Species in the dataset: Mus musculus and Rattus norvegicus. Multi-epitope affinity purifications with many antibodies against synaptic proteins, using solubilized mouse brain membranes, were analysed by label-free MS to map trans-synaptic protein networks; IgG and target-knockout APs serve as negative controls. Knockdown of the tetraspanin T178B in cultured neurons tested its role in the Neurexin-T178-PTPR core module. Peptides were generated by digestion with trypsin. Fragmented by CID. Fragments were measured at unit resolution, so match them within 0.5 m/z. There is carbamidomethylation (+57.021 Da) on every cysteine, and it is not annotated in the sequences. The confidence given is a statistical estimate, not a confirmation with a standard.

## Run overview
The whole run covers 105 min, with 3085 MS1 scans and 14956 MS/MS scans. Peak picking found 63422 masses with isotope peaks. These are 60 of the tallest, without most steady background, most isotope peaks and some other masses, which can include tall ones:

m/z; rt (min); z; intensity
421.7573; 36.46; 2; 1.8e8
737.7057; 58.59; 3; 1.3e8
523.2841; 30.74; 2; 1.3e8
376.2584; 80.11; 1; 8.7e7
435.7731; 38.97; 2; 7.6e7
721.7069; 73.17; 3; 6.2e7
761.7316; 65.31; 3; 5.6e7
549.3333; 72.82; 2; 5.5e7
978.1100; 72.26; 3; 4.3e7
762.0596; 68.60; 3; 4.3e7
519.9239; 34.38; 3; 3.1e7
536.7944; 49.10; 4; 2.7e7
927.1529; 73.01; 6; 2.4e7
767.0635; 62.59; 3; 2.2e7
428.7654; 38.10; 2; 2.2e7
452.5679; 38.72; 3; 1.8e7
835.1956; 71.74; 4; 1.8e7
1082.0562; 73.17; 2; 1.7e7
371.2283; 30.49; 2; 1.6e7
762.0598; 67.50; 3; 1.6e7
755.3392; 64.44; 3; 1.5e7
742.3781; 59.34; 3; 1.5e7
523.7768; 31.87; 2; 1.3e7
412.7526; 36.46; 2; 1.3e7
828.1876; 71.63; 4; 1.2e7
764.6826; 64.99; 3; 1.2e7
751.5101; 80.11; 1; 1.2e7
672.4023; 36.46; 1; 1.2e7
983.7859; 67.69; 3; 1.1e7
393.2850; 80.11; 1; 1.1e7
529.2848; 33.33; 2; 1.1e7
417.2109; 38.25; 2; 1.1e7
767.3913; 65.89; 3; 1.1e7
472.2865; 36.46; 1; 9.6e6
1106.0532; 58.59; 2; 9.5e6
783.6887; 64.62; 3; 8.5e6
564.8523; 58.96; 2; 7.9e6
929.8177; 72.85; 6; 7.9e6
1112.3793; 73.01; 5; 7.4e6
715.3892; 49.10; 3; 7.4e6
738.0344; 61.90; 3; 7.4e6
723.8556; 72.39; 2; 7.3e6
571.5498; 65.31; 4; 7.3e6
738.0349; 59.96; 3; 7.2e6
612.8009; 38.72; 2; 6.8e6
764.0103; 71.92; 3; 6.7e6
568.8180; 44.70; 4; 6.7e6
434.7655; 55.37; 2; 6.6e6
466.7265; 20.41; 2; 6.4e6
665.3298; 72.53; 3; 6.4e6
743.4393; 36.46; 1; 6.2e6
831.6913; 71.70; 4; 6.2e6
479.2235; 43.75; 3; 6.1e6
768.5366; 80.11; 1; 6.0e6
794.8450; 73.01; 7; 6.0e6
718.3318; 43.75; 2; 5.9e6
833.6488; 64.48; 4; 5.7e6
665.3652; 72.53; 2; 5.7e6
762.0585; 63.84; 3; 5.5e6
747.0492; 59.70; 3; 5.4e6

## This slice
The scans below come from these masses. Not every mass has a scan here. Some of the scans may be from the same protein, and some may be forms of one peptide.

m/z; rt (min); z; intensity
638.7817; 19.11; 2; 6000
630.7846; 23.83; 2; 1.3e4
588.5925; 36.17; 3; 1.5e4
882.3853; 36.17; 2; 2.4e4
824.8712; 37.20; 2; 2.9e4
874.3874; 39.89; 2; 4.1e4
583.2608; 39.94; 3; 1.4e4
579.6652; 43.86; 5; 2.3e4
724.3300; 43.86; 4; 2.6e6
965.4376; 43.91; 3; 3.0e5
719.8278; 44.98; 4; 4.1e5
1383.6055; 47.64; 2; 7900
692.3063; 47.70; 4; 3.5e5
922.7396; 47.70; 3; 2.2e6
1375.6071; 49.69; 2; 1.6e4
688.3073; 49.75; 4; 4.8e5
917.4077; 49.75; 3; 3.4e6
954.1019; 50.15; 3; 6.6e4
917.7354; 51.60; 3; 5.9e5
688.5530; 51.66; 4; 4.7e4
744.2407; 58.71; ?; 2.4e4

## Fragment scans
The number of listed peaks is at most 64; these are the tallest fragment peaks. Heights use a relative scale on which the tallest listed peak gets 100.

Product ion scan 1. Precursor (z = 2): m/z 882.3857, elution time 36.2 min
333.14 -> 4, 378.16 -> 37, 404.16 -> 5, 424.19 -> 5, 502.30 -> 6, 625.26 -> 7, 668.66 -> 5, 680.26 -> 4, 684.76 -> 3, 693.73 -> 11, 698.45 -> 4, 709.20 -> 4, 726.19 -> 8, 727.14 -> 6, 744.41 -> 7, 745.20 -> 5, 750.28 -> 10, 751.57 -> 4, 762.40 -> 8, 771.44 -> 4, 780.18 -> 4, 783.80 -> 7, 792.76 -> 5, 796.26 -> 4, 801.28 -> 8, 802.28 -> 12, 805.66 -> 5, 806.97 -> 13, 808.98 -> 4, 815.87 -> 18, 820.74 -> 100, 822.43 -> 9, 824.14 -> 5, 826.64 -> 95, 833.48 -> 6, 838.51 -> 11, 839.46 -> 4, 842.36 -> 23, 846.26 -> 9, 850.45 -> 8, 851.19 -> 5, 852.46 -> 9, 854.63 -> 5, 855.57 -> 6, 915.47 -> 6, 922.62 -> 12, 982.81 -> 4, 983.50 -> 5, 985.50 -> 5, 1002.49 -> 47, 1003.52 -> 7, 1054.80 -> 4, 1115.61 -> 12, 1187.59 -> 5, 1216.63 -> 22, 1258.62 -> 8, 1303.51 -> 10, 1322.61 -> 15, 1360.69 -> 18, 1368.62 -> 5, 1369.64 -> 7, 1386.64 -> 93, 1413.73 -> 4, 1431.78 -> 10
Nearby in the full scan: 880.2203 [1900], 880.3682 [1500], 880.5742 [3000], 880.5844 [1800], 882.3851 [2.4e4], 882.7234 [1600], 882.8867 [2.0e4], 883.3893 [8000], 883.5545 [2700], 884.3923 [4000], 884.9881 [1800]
Assignments:
b14	1386.64
y9	1002.49
y3	378.16
y11	1216.63
y13	1360.69
b16^2+	815.87
y10	1115.61
y14	1431.78
y12	1303.51
y7	801.28
b8	762.40
b13	1258.62
b8-H2O	744.41
b14-NH3	1369.64
y9 13C	1003.52
y8	915.47
b14-H2O	1368.62
y9-NH3	985.50
b4	404.16
b12	1187.59
y16^2+	808.98
y14-H2O	1413.73
b3	333.14
Possible peptides: {"M[+15.9949]GQAGSTISNSHAQPFD": "99%"}

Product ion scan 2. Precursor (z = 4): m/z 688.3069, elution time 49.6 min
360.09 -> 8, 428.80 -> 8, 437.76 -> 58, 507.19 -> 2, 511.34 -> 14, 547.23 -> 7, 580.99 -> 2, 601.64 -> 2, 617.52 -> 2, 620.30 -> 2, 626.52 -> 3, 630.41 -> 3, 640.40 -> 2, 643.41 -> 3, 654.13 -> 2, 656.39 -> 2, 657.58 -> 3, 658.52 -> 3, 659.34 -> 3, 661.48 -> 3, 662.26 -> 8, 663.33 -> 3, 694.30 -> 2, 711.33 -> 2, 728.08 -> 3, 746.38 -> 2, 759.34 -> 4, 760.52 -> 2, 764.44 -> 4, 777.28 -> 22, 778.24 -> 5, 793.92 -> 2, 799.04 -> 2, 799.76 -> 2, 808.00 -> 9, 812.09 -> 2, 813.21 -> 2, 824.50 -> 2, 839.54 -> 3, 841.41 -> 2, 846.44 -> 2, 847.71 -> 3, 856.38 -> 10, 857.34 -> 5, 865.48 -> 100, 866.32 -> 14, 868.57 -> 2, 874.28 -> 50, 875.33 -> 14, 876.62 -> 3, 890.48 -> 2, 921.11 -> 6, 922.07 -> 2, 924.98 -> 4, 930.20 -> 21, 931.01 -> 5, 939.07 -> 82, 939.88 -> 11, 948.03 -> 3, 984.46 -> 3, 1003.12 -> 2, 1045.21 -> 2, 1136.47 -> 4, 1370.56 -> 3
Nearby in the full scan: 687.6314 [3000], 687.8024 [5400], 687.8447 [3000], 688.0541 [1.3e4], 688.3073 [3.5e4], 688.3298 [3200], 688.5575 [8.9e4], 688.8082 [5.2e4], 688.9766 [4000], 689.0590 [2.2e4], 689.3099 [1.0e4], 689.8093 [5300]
Assignments:
b17^2+	865.48
b18^2+	939.07
y8^2+	437.76
y8	874.28
y7	777.28
b18-H2O^2+ or b18-NH3^2+	930.20
y8 13C	875.33
y9^2+	511.34
y8-H2O or b17-H2O^2+	856.38
b16^2+	808.00
y6	662.26
a4	360.09
y5	547.23
y7 13C	778.24
y10	1136.47
y7-H2O	759.34
b14	1370.56
y6 13C	663.33
y7-H2O 13C	760.52
y18^2+	1003.12
Possible peptides: {"MGQAGSTISNSHAQPFDFPDDSQNAK": "90%"}

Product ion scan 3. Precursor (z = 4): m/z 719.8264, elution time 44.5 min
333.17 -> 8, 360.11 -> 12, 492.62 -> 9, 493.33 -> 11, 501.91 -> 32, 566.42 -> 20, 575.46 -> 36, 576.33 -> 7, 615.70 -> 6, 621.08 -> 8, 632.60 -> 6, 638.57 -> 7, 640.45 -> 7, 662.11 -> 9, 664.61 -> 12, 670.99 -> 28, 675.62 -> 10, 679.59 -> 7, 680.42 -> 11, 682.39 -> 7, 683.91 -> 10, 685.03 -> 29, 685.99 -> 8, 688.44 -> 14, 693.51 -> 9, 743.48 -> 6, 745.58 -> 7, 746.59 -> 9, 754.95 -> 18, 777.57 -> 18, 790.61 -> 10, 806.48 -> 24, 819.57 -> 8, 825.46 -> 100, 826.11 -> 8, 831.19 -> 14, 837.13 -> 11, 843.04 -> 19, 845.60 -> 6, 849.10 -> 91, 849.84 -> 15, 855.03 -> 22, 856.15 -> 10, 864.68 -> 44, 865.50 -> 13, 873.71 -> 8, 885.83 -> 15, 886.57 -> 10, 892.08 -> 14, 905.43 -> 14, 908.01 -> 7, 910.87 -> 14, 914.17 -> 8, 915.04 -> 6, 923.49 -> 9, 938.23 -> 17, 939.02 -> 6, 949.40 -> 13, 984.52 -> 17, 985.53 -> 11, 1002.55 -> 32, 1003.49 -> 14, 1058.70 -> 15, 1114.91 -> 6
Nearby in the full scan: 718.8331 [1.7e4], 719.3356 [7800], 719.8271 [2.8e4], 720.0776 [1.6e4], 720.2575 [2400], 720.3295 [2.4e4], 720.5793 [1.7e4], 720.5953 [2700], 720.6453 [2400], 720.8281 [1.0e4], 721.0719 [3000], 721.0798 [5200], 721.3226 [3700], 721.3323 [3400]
Assignments:
y23^3+	825.46
y24^3+	849.10
b17^2+	864.68
y10^2+	575.46
y9^2+	501.91
y9	1002.55
b14^2+	685.03
y13^2+	754.95
b18^2+	938.23
y9-H2O	984.52
y9 13C	1003.49
b9	831.19
y8	905.43
b26^3+ or y26^3+	910.87
y9-H2O 13C	985.53
b3	333.17
y20^2+	1114.91
y20^3+	743.48
y16^3+	615.70
y15-H2O^2+	845.60
Possible peptides: {"M[+15.9949]GQAGSTIS[-18.0106]NSHAQPFDFPDDSQNAKK": "25%", "M[+15.9949]GQAGSTISNS[-18.0106]HAQPFDFPDDSQNAKK": "20%", "M[+15.9949]GQAGS[-18.0106]TISNSHAQPFDFPDDSQNAKK": "15%", "M[+15.9949]GQAGST[-18.0106]ISNSHAQPFDFPDDSQNAKK": "15%"}
The doubt is over which residue is modified.

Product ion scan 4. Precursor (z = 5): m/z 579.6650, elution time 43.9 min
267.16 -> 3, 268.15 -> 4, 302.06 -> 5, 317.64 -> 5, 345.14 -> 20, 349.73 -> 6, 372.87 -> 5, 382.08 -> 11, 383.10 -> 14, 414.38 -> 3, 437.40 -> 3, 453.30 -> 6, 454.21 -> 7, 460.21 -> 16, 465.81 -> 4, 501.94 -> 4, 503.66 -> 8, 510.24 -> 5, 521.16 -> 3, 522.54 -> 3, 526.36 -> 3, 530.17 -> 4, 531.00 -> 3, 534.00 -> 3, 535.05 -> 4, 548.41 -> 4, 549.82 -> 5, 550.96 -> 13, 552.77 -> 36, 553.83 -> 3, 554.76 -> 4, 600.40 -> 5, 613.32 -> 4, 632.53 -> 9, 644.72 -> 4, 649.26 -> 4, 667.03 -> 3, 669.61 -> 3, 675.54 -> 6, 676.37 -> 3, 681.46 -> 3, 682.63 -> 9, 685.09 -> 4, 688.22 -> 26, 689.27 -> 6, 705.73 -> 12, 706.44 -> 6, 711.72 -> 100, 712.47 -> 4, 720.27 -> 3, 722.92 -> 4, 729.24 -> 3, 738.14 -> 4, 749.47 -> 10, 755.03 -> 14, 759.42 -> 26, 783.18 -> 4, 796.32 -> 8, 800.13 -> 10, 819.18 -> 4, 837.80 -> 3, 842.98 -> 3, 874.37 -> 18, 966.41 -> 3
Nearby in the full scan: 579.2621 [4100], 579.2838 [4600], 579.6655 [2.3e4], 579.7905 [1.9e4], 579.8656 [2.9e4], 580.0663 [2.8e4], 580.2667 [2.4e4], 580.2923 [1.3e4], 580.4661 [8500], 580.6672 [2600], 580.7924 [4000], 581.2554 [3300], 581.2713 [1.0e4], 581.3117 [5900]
Assignments:
y19^3+	711.72
y4	460.21
y13^2+	755.03
y20^3+	749.47
y18^3+	682.63
b6-H2O	530.17
b7	649.26
y17^2+	966.41
Possible peptides: {"M[+15.9949]GQAGSTISNSHAQPFDFPDDSQNAKK": "99%"}

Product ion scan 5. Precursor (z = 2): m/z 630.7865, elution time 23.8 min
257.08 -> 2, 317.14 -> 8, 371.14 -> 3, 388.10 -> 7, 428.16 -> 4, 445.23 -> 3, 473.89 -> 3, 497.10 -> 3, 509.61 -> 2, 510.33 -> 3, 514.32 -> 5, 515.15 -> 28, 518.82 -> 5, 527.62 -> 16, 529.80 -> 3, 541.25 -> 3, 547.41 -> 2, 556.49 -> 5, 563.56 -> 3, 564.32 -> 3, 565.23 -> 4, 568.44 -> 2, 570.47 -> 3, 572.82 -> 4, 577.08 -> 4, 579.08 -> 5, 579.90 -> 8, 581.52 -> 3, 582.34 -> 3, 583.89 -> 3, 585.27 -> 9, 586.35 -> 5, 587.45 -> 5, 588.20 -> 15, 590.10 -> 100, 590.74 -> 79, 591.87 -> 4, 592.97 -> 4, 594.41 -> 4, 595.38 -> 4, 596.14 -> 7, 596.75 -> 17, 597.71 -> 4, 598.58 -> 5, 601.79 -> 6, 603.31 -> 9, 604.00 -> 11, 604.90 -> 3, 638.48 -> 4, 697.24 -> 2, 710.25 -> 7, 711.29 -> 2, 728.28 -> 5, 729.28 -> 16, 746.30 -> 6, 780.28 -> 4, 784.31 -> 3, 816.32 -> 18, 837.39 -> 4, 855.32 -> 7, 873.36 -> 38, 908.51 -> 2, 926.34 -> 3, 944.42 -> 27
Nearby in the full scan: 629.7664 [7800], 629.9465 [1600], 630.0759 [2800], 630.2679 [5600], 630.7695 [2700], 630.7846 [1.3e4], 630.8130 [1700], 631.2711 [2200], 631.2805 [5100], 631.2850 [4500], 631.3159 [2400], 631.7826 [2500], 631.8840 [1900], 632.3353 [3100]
Assignments:
y9	873.36
y5	515.15
y10	944.42
y8	816.32
y11-H2O^2+	527.62
y7	729.28
b3	317.14
b4	388.10
y9-H2O	855.32
b8	746.30
b8-H2O	728.28
y10-H2O	926.34
b5	445.23
b4-NH3	371.14
Possible peptides: {"MGQAGSTISNSHA": "99%"}

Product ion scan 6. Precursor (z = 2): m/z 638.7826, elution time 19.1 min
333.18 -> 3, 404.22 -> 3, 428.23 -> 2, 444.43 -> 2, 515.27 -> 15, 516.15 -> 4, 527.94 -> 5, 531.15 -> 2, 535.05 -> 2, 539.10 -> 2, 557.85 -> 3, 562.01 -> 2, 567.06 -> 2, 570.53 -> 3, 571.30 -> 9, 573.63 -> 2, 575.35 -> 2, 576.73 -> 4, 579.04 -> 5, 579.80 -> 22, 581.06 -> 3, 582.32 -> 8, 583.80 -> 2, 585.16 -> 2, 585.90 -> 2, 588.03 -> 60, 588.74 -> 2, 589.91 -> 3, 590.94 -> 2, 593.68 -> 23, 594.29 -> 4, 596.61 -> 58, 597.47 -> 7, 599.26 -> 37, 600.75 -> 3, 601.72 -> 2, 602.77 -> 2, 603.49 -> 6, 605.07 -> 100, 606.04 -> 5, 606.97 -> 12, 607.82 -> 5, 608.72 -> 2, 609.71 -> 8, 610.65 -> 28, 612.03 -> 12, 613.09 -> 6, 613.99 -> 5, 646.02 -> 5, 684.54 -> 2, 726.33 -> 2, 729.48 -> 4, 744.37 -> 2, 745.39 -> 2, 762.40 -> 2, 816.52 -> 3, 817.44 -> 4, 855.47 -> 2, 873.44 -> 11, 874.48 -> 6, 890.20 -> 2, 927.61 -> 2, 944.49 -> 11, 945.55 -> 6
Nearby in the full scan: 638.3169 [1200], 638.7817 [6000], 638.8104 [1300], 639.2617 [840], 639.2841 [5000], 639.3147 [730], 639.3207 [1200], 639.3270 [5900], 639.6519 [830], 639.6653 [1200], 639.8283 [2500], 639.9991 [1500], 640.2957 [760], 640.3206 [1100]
Relative to scan 5, the neutral mass is about 15.99 Da heavier. Shared peaks include that scan's y5, y7, y8, y9 and y10. Shifted by that mass: scan 5's b3 to 333.18, b4 to 404.22, b8 to 762.40.
Assignments:
y5	515.27
y9	873.44
y10	944.49
y9 13C	874.48
y7	729.48
y5 13C	516.15
b4	404.22
y8	816.52
b3	333.18
y9-H2O	855.47
b8	762.40
b8-H2O	744.37
b6-NH3	531.15
y4	428.23
Possible peptides: {"M[+15.9949]GQAGSTISNSHA": "99%"}

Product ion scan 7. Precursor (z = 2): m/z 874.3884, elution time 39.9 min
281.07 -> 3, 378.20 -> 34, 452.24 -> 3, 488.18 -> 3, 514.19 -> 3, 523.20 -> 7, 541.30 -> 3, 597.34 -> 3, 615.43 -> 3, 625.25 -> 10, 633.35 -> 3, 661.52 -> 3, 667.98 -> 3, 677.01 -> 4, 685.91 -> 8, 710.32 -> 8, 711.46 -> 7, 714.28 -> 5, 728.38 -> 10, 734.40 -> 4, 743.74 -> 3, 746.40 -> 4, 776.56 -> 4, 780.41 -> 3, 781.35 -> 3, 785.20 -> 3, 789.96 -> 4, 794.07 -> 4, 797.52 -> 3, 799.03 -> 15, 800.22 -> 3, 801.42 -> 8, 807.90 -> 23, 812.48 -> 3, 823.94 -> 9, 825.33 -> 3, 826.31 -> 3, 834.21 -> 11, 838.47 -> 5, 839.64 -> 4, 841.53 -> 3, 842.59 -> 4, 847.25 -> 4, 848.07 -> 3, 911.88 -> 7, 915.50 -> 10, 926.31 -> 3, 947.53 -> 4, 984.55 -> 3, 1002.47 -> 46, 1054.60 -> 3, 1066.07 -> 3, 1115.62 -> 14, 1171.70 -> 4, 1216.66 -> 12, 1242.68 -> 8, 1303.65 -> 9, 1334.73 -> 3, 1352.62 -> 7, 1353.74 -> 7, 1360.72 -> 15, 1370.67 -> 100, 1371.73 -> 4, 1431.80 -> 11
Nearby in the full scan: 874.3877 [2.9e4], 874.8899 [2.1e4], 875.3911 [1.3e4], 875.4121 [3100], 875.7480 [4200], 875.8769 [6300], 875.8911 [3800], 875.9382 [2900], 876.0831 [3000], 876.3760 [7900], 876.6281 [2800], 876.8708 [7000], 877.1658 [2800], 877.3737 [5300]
Against scan 1, the neutral mass is about 15.99 Da lighter. Recurring here: that scan's y7, y8, y9, y10, y11, y12, y13 and y14. Moved by the same mass, divided by the ion's charge: scan 1's b8 to 746.40, b12 to 1171.70, b13 to 1242.68, b14 to 1370.67, b16^2+ to 807.90.
Assignments:
b14	1370.67
y9	1002.47
y3	378.20
b16^2+	807.90
y13	1360.72
b16-H2O^2+	799.03
y10	1115.62
y11	1216.66
y14	1431.80
b8-H2O	728.38
y8	915.50
y12	1303.65
y7	801.42
b13	1242.68
b14-NH3	1353.74
b14-H2O	1352.62
y6	714.28
b8	746.40
b14 13C	1371.73
b10	947.53
b12	1171.70
b7	633.35
b7-H2O	615.43
y15^2+	780.41
y2	281.07
y9-H2O	984.55
Possible peptides: {"MGQAGSTISNSHAQPFD": "99%"}

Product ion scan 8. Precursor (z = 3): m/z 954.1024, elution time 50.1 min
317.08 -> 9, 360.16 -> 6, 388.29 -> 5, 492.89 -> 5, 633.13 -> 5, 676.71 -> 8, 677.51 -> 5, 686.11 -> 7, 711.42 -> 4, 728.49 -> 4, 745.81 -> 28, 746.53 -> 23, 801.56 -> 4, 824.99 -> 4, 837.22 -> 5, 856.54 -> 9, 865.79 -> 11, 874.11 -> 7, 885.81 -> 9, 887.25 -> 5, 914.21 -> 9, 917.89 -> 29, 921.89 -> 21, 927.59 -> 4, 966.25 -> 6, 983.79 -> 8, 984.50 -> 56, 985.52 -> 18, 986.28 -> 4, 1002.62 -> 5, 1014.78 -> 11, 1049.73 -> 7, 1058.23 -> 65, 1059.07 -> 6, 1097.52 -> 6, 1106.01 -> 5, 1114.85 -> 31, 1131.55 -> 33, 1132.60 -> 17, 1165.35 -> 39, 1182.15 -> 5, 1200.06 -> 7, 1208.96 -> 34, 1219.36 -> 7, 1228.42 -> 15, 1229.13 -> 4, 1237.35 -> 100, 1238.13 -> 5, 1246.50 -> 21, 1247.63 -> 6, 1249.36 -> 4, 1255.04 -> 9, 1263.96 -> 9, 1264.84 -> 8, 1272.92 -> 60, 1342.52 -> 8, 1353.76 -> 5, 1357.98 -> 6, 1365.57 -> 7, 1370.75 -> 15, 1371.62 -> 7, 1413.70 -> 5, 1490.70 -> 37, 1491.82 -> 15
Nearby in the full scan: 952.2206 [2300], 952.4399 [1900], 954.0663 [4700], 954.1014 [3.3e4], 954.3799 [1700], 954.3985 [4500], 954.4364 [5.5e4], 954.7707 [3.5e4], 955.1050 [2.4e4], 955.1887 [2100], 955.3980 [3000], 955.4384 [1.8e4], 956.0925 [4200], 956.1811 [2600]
Assignments:
y23^2+	1237.35
y19^2+	1058.23
y24^2+	1272.92
y9	984.50
y21^2+	1165.35
y13	1490.70
y22^2+	1208.96
y10	1131.55
y20^2+	1114.85
y13^2+	745.81
y11	1246.50
y9 13C	985.52
y10 13C	1132.60
b14	1370.75
y13 13C	1491.82
y18^2+	1014.78
b17^2+	865.79
y24-H2O^2+ or y24-NH3^2+	1263.96
b3	317.08
y16^2+	914.21
b17-H2O^2+	856.54
y18^3+ or b14-H2O^2+	676.71
b14^2+	686.11
b14 13C	1371.62
a4	360.16
y11 13C	1247.63
b7	633.13
b4	388.29
y9^2+	492.89
y8	887.25
b8-H2O	728.49
Possible peptides: {"MGQAGSTISNSHAQPFDFPDD[-18.0106]SQNAKK": "30%", "MGQAGSTISNSHAQPFDFPD[-18.0106]DSQNAKK": "30%", "MGQAGSTISNSHAQPFDFPDDS[-18.0106]QNAKK": "20%"}
The doubt is over which residue is modified.

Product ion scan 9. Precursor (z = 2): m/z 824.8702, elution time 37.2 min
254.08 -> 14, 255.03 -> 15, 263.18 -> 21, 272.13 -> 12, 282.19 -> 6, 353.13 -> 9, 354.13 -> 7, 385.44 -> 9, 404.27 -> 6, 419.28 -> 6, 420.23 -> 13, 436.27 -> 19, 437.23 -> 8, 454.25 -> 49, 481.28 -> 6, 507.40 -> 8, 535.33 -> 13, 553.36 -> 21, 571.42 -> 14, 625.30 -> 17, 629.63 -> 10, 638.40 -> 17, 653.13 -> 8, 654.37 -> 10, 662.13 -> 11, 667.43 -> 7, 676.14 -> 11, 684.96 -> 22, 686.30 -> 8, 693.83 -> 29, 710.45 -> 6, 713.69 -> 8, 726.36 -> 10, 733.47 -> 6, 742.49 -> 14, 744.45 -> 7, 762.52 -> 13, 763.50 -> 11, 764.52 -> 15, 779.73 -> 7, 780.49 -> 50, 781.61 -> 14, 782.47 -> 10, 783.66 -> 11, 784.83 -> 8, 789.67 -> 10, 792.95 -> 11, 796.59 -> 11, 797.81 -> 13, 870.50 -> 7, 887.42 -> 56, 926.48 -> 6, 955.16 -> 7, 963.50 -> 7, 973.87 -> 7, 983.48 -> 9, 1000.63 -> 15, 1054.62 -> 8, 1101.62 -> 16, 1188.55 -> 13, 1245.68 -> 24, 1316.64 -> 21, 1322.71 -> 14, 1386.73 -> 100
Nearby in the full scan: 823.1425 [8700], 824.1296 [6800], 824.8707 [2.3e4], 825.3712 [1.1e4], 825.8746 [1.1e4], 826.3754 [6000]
Relative to scan 1, the neutral mass is about 115.03 Da lighter. Recurring here: that scan's b4, b8 and b14. Moved by the same mass: scan 1's y3 to 263.18 (y2 here), y7 to 686.30 (y6 here), y9 to 887.42 (y8 here), y10 to 1000.63 (y9 here), y11 to 1101.62 (y10 here).
Assignments:
b14	1386.73
y8	887.42
y12	1245.68
y2	263.18
y13	1316.64
y10	1101.62
y9	1000.63
b15^2+ or y15-H2O^2+	742.49
b8	762.52
y11	1188.55
y9-NH3	983.48
y6	686.30
b8-H2O	744.45
y8-NH3	870.50
b10	963.50
b4	404.27
Possible peptides: {"M[+15.9949]GQAGSTISNSHAQPF": "99%"}

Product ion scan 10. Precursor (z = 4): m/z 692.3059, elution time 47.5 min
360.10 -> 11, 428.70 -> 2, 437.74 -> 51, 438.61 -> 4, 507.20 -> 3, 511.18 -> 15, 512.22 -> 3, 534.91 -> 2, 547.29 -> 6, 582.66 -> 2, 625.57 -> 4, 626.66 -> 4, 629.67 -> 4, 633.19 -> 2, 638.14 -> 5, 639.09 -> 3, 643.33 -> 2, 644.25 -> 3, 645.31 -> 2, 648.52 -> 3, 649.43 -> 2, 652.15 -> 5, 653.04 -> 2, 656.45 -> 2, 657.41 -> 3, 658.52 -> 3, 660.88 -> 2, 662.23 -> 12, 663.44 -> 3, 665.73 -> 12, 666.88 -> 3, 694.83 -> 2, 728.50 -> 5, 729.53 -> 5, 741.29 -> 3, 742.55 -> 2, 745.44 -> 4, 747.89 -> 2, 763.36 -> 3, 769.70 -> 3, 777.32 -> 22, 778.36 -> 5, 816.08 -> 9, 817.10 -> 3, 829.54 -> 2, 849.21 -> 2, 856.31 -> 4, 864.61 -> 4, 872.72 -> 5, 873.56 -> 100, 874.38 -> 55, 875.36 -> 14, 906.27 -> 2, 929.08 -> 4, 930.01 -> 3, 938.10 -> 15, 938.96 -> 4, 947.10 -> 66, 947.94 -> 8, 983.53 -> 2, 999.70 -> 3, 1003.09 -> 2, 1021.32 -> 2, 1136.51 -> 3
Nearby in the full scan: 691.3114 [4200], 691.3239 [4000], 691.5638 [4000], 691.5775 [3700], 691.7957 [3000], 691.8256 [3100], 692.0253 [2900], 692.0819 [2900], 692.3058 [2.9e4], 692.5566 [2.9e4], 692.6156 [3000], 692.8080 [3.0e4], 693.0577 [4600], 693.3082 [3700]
Relative to scan 2, this peptide measures about 16.00 Da heavier. Shared peaks include that scan's y5, y6, y7, y8^2+, y9^2+, y10 and y18^2+. Moved by the same mass, divided by the ion's charge: that scan's b16^2+ to 816.08, b17^2+ to 873.56, b18^2+ to 947.10.
Assignments:
b17^2+	873.56
b18^2+	947.10
y8^2+	437.74
y7	777.32
b18-H2O^2+	938.10
y9^2+	511.18
y6	662.23
b16^2+	816.08
y5	547.29
y7 13C	778.36
y10	1136.51
y6-H2O	644.25
y9	1021.32
y18^2+	1003.09
Possible peptides: {"M[+15.9949]GQAGSTISNSHAQPFDFPDDSQNAK": "90%"}

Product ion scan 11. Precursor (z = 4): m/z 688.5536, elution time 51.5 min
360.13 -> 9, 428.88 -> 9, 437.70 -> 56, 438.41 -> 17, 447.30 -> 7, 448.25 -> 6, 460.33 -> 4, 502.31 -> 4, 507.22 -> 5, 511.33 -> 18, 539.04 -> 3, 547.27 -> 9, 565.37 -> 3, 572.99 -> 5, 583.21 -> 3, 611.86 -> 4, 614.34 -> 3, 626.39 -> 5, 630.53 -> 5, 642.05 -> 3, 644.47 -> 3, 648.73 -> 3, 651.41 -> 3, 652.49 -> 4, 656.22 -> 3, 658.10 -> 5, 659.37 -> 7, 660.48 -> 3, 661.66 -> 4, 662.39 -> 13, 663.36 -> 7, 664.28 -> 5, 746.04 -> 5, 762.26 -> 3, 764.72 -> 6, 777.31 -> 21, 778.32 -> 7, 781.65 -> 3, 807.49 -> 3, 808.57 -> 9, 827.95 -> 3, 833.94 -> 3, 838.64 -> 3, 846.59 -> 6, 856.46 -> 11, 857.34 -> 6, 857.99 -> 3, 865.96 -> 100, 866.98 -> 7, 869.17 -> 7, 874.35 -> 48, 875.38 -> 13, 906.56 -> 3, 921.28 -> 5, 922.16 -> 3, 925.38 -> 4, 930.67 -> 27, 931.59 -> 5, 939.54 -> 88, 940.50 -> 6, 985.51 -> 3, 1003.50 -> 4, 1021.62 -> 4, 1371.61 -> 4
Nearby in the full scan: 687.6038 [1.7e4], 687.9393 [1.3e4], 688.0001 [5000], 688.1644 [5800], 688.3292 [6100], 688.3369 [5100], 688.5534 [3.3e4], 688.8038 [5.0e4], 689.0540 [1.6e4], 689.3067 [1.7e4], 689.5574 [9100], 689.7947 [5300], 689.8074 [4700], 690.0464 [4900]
Against scan 2, this peptide measures about 0.99 Da heavier. Recurring here: that scan's b17^2+, b18^2+, y5, y6, y7, y8, y8^2+ and y9^2+.
Assignments:
b17^2+	865.96
b18^2+	939.54
y8^2+	437.70
y8	874.35
b18-H2O^2+	930.67
y7	777.31
y9^2+	511.33
y8 13C	875.38
y6	662.39
y8-H2O	856.46
a4	360.13
b16^2+	808.57
y5	547.27
y6 13C	663.36
y7 13C	778.32
b14	1371.61
y9	1021.62
y4	460.33
Possible peptides: {"MGQAGSTISN[+0.9840]SHAQPFDFPDDSQNAK": "55%", "MGQAGSTISNSHAQ[+0.9840]PFDFPDDSQNAK": "20%", "MGQ[+0.9840]AGSTISNSHAQPFDFPDDSQNAK": "5%"}
The doubt is over which residue is modified.

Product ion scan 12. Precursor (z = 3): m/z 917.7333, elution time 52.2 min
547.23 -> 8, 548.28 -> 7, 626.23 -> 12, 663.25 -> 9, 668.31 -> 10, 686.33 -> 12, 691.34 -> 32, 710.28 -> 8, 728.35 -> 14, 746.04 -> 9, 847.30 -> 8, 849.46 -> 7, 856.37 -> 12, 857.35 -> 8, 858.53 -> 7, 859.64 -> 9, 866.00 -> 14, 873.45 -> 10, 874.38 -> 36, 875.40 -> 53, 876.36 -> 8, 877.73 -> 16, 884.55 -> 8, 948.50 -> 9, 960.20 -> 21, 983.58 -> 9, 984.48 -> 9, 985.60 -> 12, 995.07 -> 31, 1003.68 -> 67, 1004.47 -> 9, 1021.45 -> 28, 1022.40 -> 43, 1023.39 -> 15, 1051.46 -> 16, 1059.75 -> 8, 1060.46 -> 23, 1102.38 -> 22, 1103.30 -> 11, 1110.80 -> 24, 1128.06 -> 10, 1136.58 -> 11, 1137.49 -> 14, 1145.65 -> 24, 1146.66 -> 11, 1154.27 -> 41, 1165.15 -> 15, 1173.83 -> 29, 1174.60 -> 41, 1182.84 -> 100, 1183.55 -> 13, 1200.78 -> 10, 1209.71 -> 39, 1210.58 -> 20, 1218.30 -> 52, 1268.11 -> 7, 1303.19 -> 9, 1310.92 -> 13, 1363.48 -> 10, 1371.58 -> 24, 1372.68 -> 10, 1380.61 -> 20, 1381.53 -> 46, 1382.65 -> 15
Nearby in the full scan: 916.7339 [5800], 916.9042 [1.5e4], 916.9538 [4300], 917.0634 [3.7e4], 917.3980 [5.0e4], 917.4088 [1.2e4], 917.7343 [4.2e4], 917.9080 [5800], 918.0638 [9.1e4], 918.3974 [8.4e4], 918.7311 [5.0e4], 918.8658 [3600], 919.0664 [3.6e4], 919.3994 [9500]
Assignments:
y22^2+	1182.84
y18^2+	1003.68
y23^2+	1218.30
y21^2+	1154.27
y8	874.38
y9	1021.45
b14	1371.58
y20^2+	1110.80
y19^2+	1060.46
y17^2+	960.20
y12	1380.61
b17^2+	866.00
b22-H2O^2+	1137.49
b8-H2O	728.35
y25^2+	1310.92
b14^2+	686.33
y8-H2O	856.37
y10	1136.58
b14 13C	1372.68
y12-NH3	1363.48
b10	948.50
b25^2+	1303.19
y5	547.23
Possible peptides: {"MGQAGSTISN[+0.9840]SHAQPFDFPDDSQNAK": "35%", "MGQAGSTISNSHAQPFDFPDDSQN[+0.9840]AK": "25%", "MGQAGSTISNSHAQPFDFPDDSQ[+0.9840]NAK": "25%", "MGQAGSTISNSHAQ[+0.9840]PFDFPDDSQNAK": "5%"}
The doubt is over which residue is modified.

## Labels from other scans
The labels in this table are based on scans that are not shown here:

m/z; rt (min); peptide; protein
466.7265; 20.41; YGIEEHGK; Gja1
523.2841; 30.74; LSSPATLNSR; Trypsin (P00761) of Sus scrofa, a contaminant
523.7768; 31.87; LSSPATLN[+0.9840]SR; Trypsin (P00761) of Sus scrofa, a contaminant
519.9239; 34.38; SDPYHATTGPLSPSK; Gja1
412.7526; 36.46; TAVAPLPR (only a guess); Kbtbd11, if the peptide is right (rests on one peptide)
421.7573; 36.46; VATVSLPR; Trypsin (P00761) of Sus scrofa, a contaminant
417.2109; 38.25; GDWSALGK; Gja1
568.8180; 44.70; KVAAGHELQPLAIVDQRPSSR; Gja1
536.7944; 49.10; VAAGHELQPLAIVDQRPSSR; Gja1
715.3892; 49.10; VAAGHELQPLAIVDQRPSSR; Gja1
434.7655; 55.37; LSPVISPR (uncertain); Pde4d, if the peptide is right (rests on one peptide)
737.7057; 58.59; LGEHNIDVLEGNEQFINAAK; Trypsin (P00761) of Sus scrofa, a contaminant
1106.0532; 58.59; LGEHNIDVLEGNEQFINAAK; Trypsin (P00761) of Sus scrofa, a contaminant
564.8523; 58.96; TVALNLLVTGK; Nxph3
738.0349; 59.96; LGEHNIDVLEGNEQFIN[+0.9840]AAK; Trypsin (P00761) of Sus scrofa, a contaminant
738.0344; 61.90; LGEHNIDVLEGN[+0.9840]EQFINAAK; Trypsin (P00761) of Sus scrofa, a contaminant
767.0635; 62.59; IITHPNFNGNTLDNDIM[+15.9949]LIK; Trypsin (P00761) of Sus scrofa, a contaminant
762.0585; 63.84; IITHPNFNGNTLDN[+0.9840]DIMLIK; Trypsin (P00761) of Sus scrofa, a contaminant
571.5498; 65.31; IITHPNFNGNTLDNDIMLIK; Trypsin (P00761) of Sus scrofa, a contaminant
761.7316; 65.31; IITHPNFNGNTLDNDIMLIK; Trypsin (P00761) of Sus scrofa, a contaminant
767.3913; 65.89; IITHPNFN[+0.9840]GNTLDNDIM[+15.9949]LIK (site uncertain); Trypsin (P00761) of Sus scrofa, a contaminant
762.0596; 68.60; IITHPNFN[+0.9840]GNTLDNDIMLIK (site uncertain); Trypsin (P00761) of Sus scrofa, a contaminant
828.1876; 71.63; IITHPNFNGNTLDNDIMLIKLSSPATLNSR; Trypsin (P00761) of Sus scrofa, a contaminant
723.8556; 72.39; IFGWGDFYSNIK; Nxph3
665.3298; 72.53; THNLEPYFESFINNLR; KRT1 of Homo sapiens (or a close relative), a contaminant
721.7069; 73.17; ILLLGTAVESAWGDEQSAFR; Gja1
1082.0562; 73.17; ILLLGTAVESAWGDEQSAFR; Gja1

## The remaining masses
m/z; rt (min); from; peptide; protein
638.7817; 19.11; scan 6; M[+15.9949]GQAGSTISNSHA; Gja1
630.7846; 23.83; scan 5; MGQAGSTISNSHA; Gja1
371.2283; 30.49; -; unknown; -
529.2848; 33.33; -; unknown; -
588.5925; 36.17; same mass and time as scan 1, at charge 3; M[+15.9949]GQAGSTISNSHAQPFD; Gja1
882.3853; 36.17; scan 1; M[+15.9949]GQAGSTISNSHAQPFD; Gja1
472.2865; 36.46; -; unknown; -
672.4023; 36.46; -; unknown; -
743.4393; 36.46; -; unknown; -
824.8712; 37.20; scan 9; M[+15.9949]GQAGSTISNSHAQPF; Gja1
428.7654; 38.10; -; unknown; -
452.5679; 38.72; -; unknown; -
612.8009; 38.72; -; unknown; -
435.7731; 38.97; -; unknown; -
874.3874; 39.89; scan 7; MGQAGSTISNSHAQPFD; Gja1
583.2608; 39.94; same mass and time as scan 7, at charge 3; MGQAGSTISNSHAQPFD; Gja1
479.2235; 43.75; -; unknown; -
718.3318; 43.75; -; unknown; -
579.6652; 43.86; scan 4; M[+15.9949]GQAGSTISNSHAQPFDFPDDSQNAKK; Gja1
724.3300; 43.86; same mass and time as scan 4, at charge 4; M[+15.9949]GQAGSTISNSHAQPFDFPDDSQNAKK; Gja1
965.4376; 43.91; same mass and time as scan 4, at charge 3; M[+15.9949]GQAGSTISNSHAQPFDFPDDSQNAKK; Gja1
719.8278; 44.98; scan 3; M[+15.9949]GQAGSTIS[-18.0106]NSHAQPFDFPDDSQNAKK (only a guess); Gja1, if the peptide is right
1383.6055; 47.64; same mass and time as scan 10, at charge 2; M[+15.9949]GQAGSTISNSHAQPFDFPDDSQNAK; Gja1
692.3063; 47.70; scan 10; M[+15.9949]GQAGSTISNSHAQPFDFPDDSQNAK; Gja1
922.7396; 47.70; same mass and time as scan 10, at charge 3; M[+15.9949]GQAGSTISNSHAQPFDFPDDSQNAK; Gja1
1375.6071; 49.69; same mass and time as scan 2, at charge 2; MGQAGSTISNSHAQPFDFPDDSQNAK; Gja1
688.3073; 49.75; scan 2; MGQAGSTISNSHAQPFDFPDDSQNAK; Gja1
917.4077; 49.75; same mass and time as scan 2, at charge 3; MGQAGSTISNSHAQPFDFPDDSQNAK; Gja1
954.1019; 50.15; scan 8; MGQAGSTISNSHAQPFDFPDD[-18.0106]SQNAKK (site uncertain); Gja1
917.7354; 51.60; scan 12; MGQAGSTISN[+0.9840]SHAQPFDFPDDSQNAK (site uncertain); Gja1
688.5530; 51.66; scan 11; MGQAGSTISN[+0.9840]SHAQPFDFPDDSQNAK (uncertain); Gja1, if the peptide is right
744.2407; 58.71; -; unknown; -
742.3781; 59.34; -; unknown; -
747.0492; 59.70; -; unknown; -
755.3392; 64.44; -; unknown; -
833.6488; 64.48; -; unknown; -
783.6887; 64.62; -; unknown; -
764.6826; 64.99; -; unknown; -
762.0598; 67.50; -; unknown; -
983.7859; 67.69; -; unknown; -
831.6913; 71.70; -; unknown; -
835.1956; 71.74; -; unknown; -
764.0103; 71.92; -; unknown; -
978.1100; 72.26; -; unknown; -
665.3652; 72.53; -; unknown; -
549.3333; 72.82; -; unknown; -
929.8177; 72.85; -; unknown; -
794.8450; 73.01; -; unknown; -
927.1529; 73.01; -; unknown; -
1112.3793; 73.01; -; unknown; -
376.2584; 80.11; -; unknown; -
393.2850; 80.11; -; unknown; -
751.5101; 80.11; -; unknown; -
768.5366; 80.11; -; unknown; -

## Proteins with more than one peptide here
- Scans 1, 2, 4, 5, 6, 7, 8, 9, 10 and 12: 5 peptides of Gap junction alpha-1 protein (Gja1, P23242). These scans cover residues 320-346 of its 382 residues. Scans 3 and 11 may belong here too.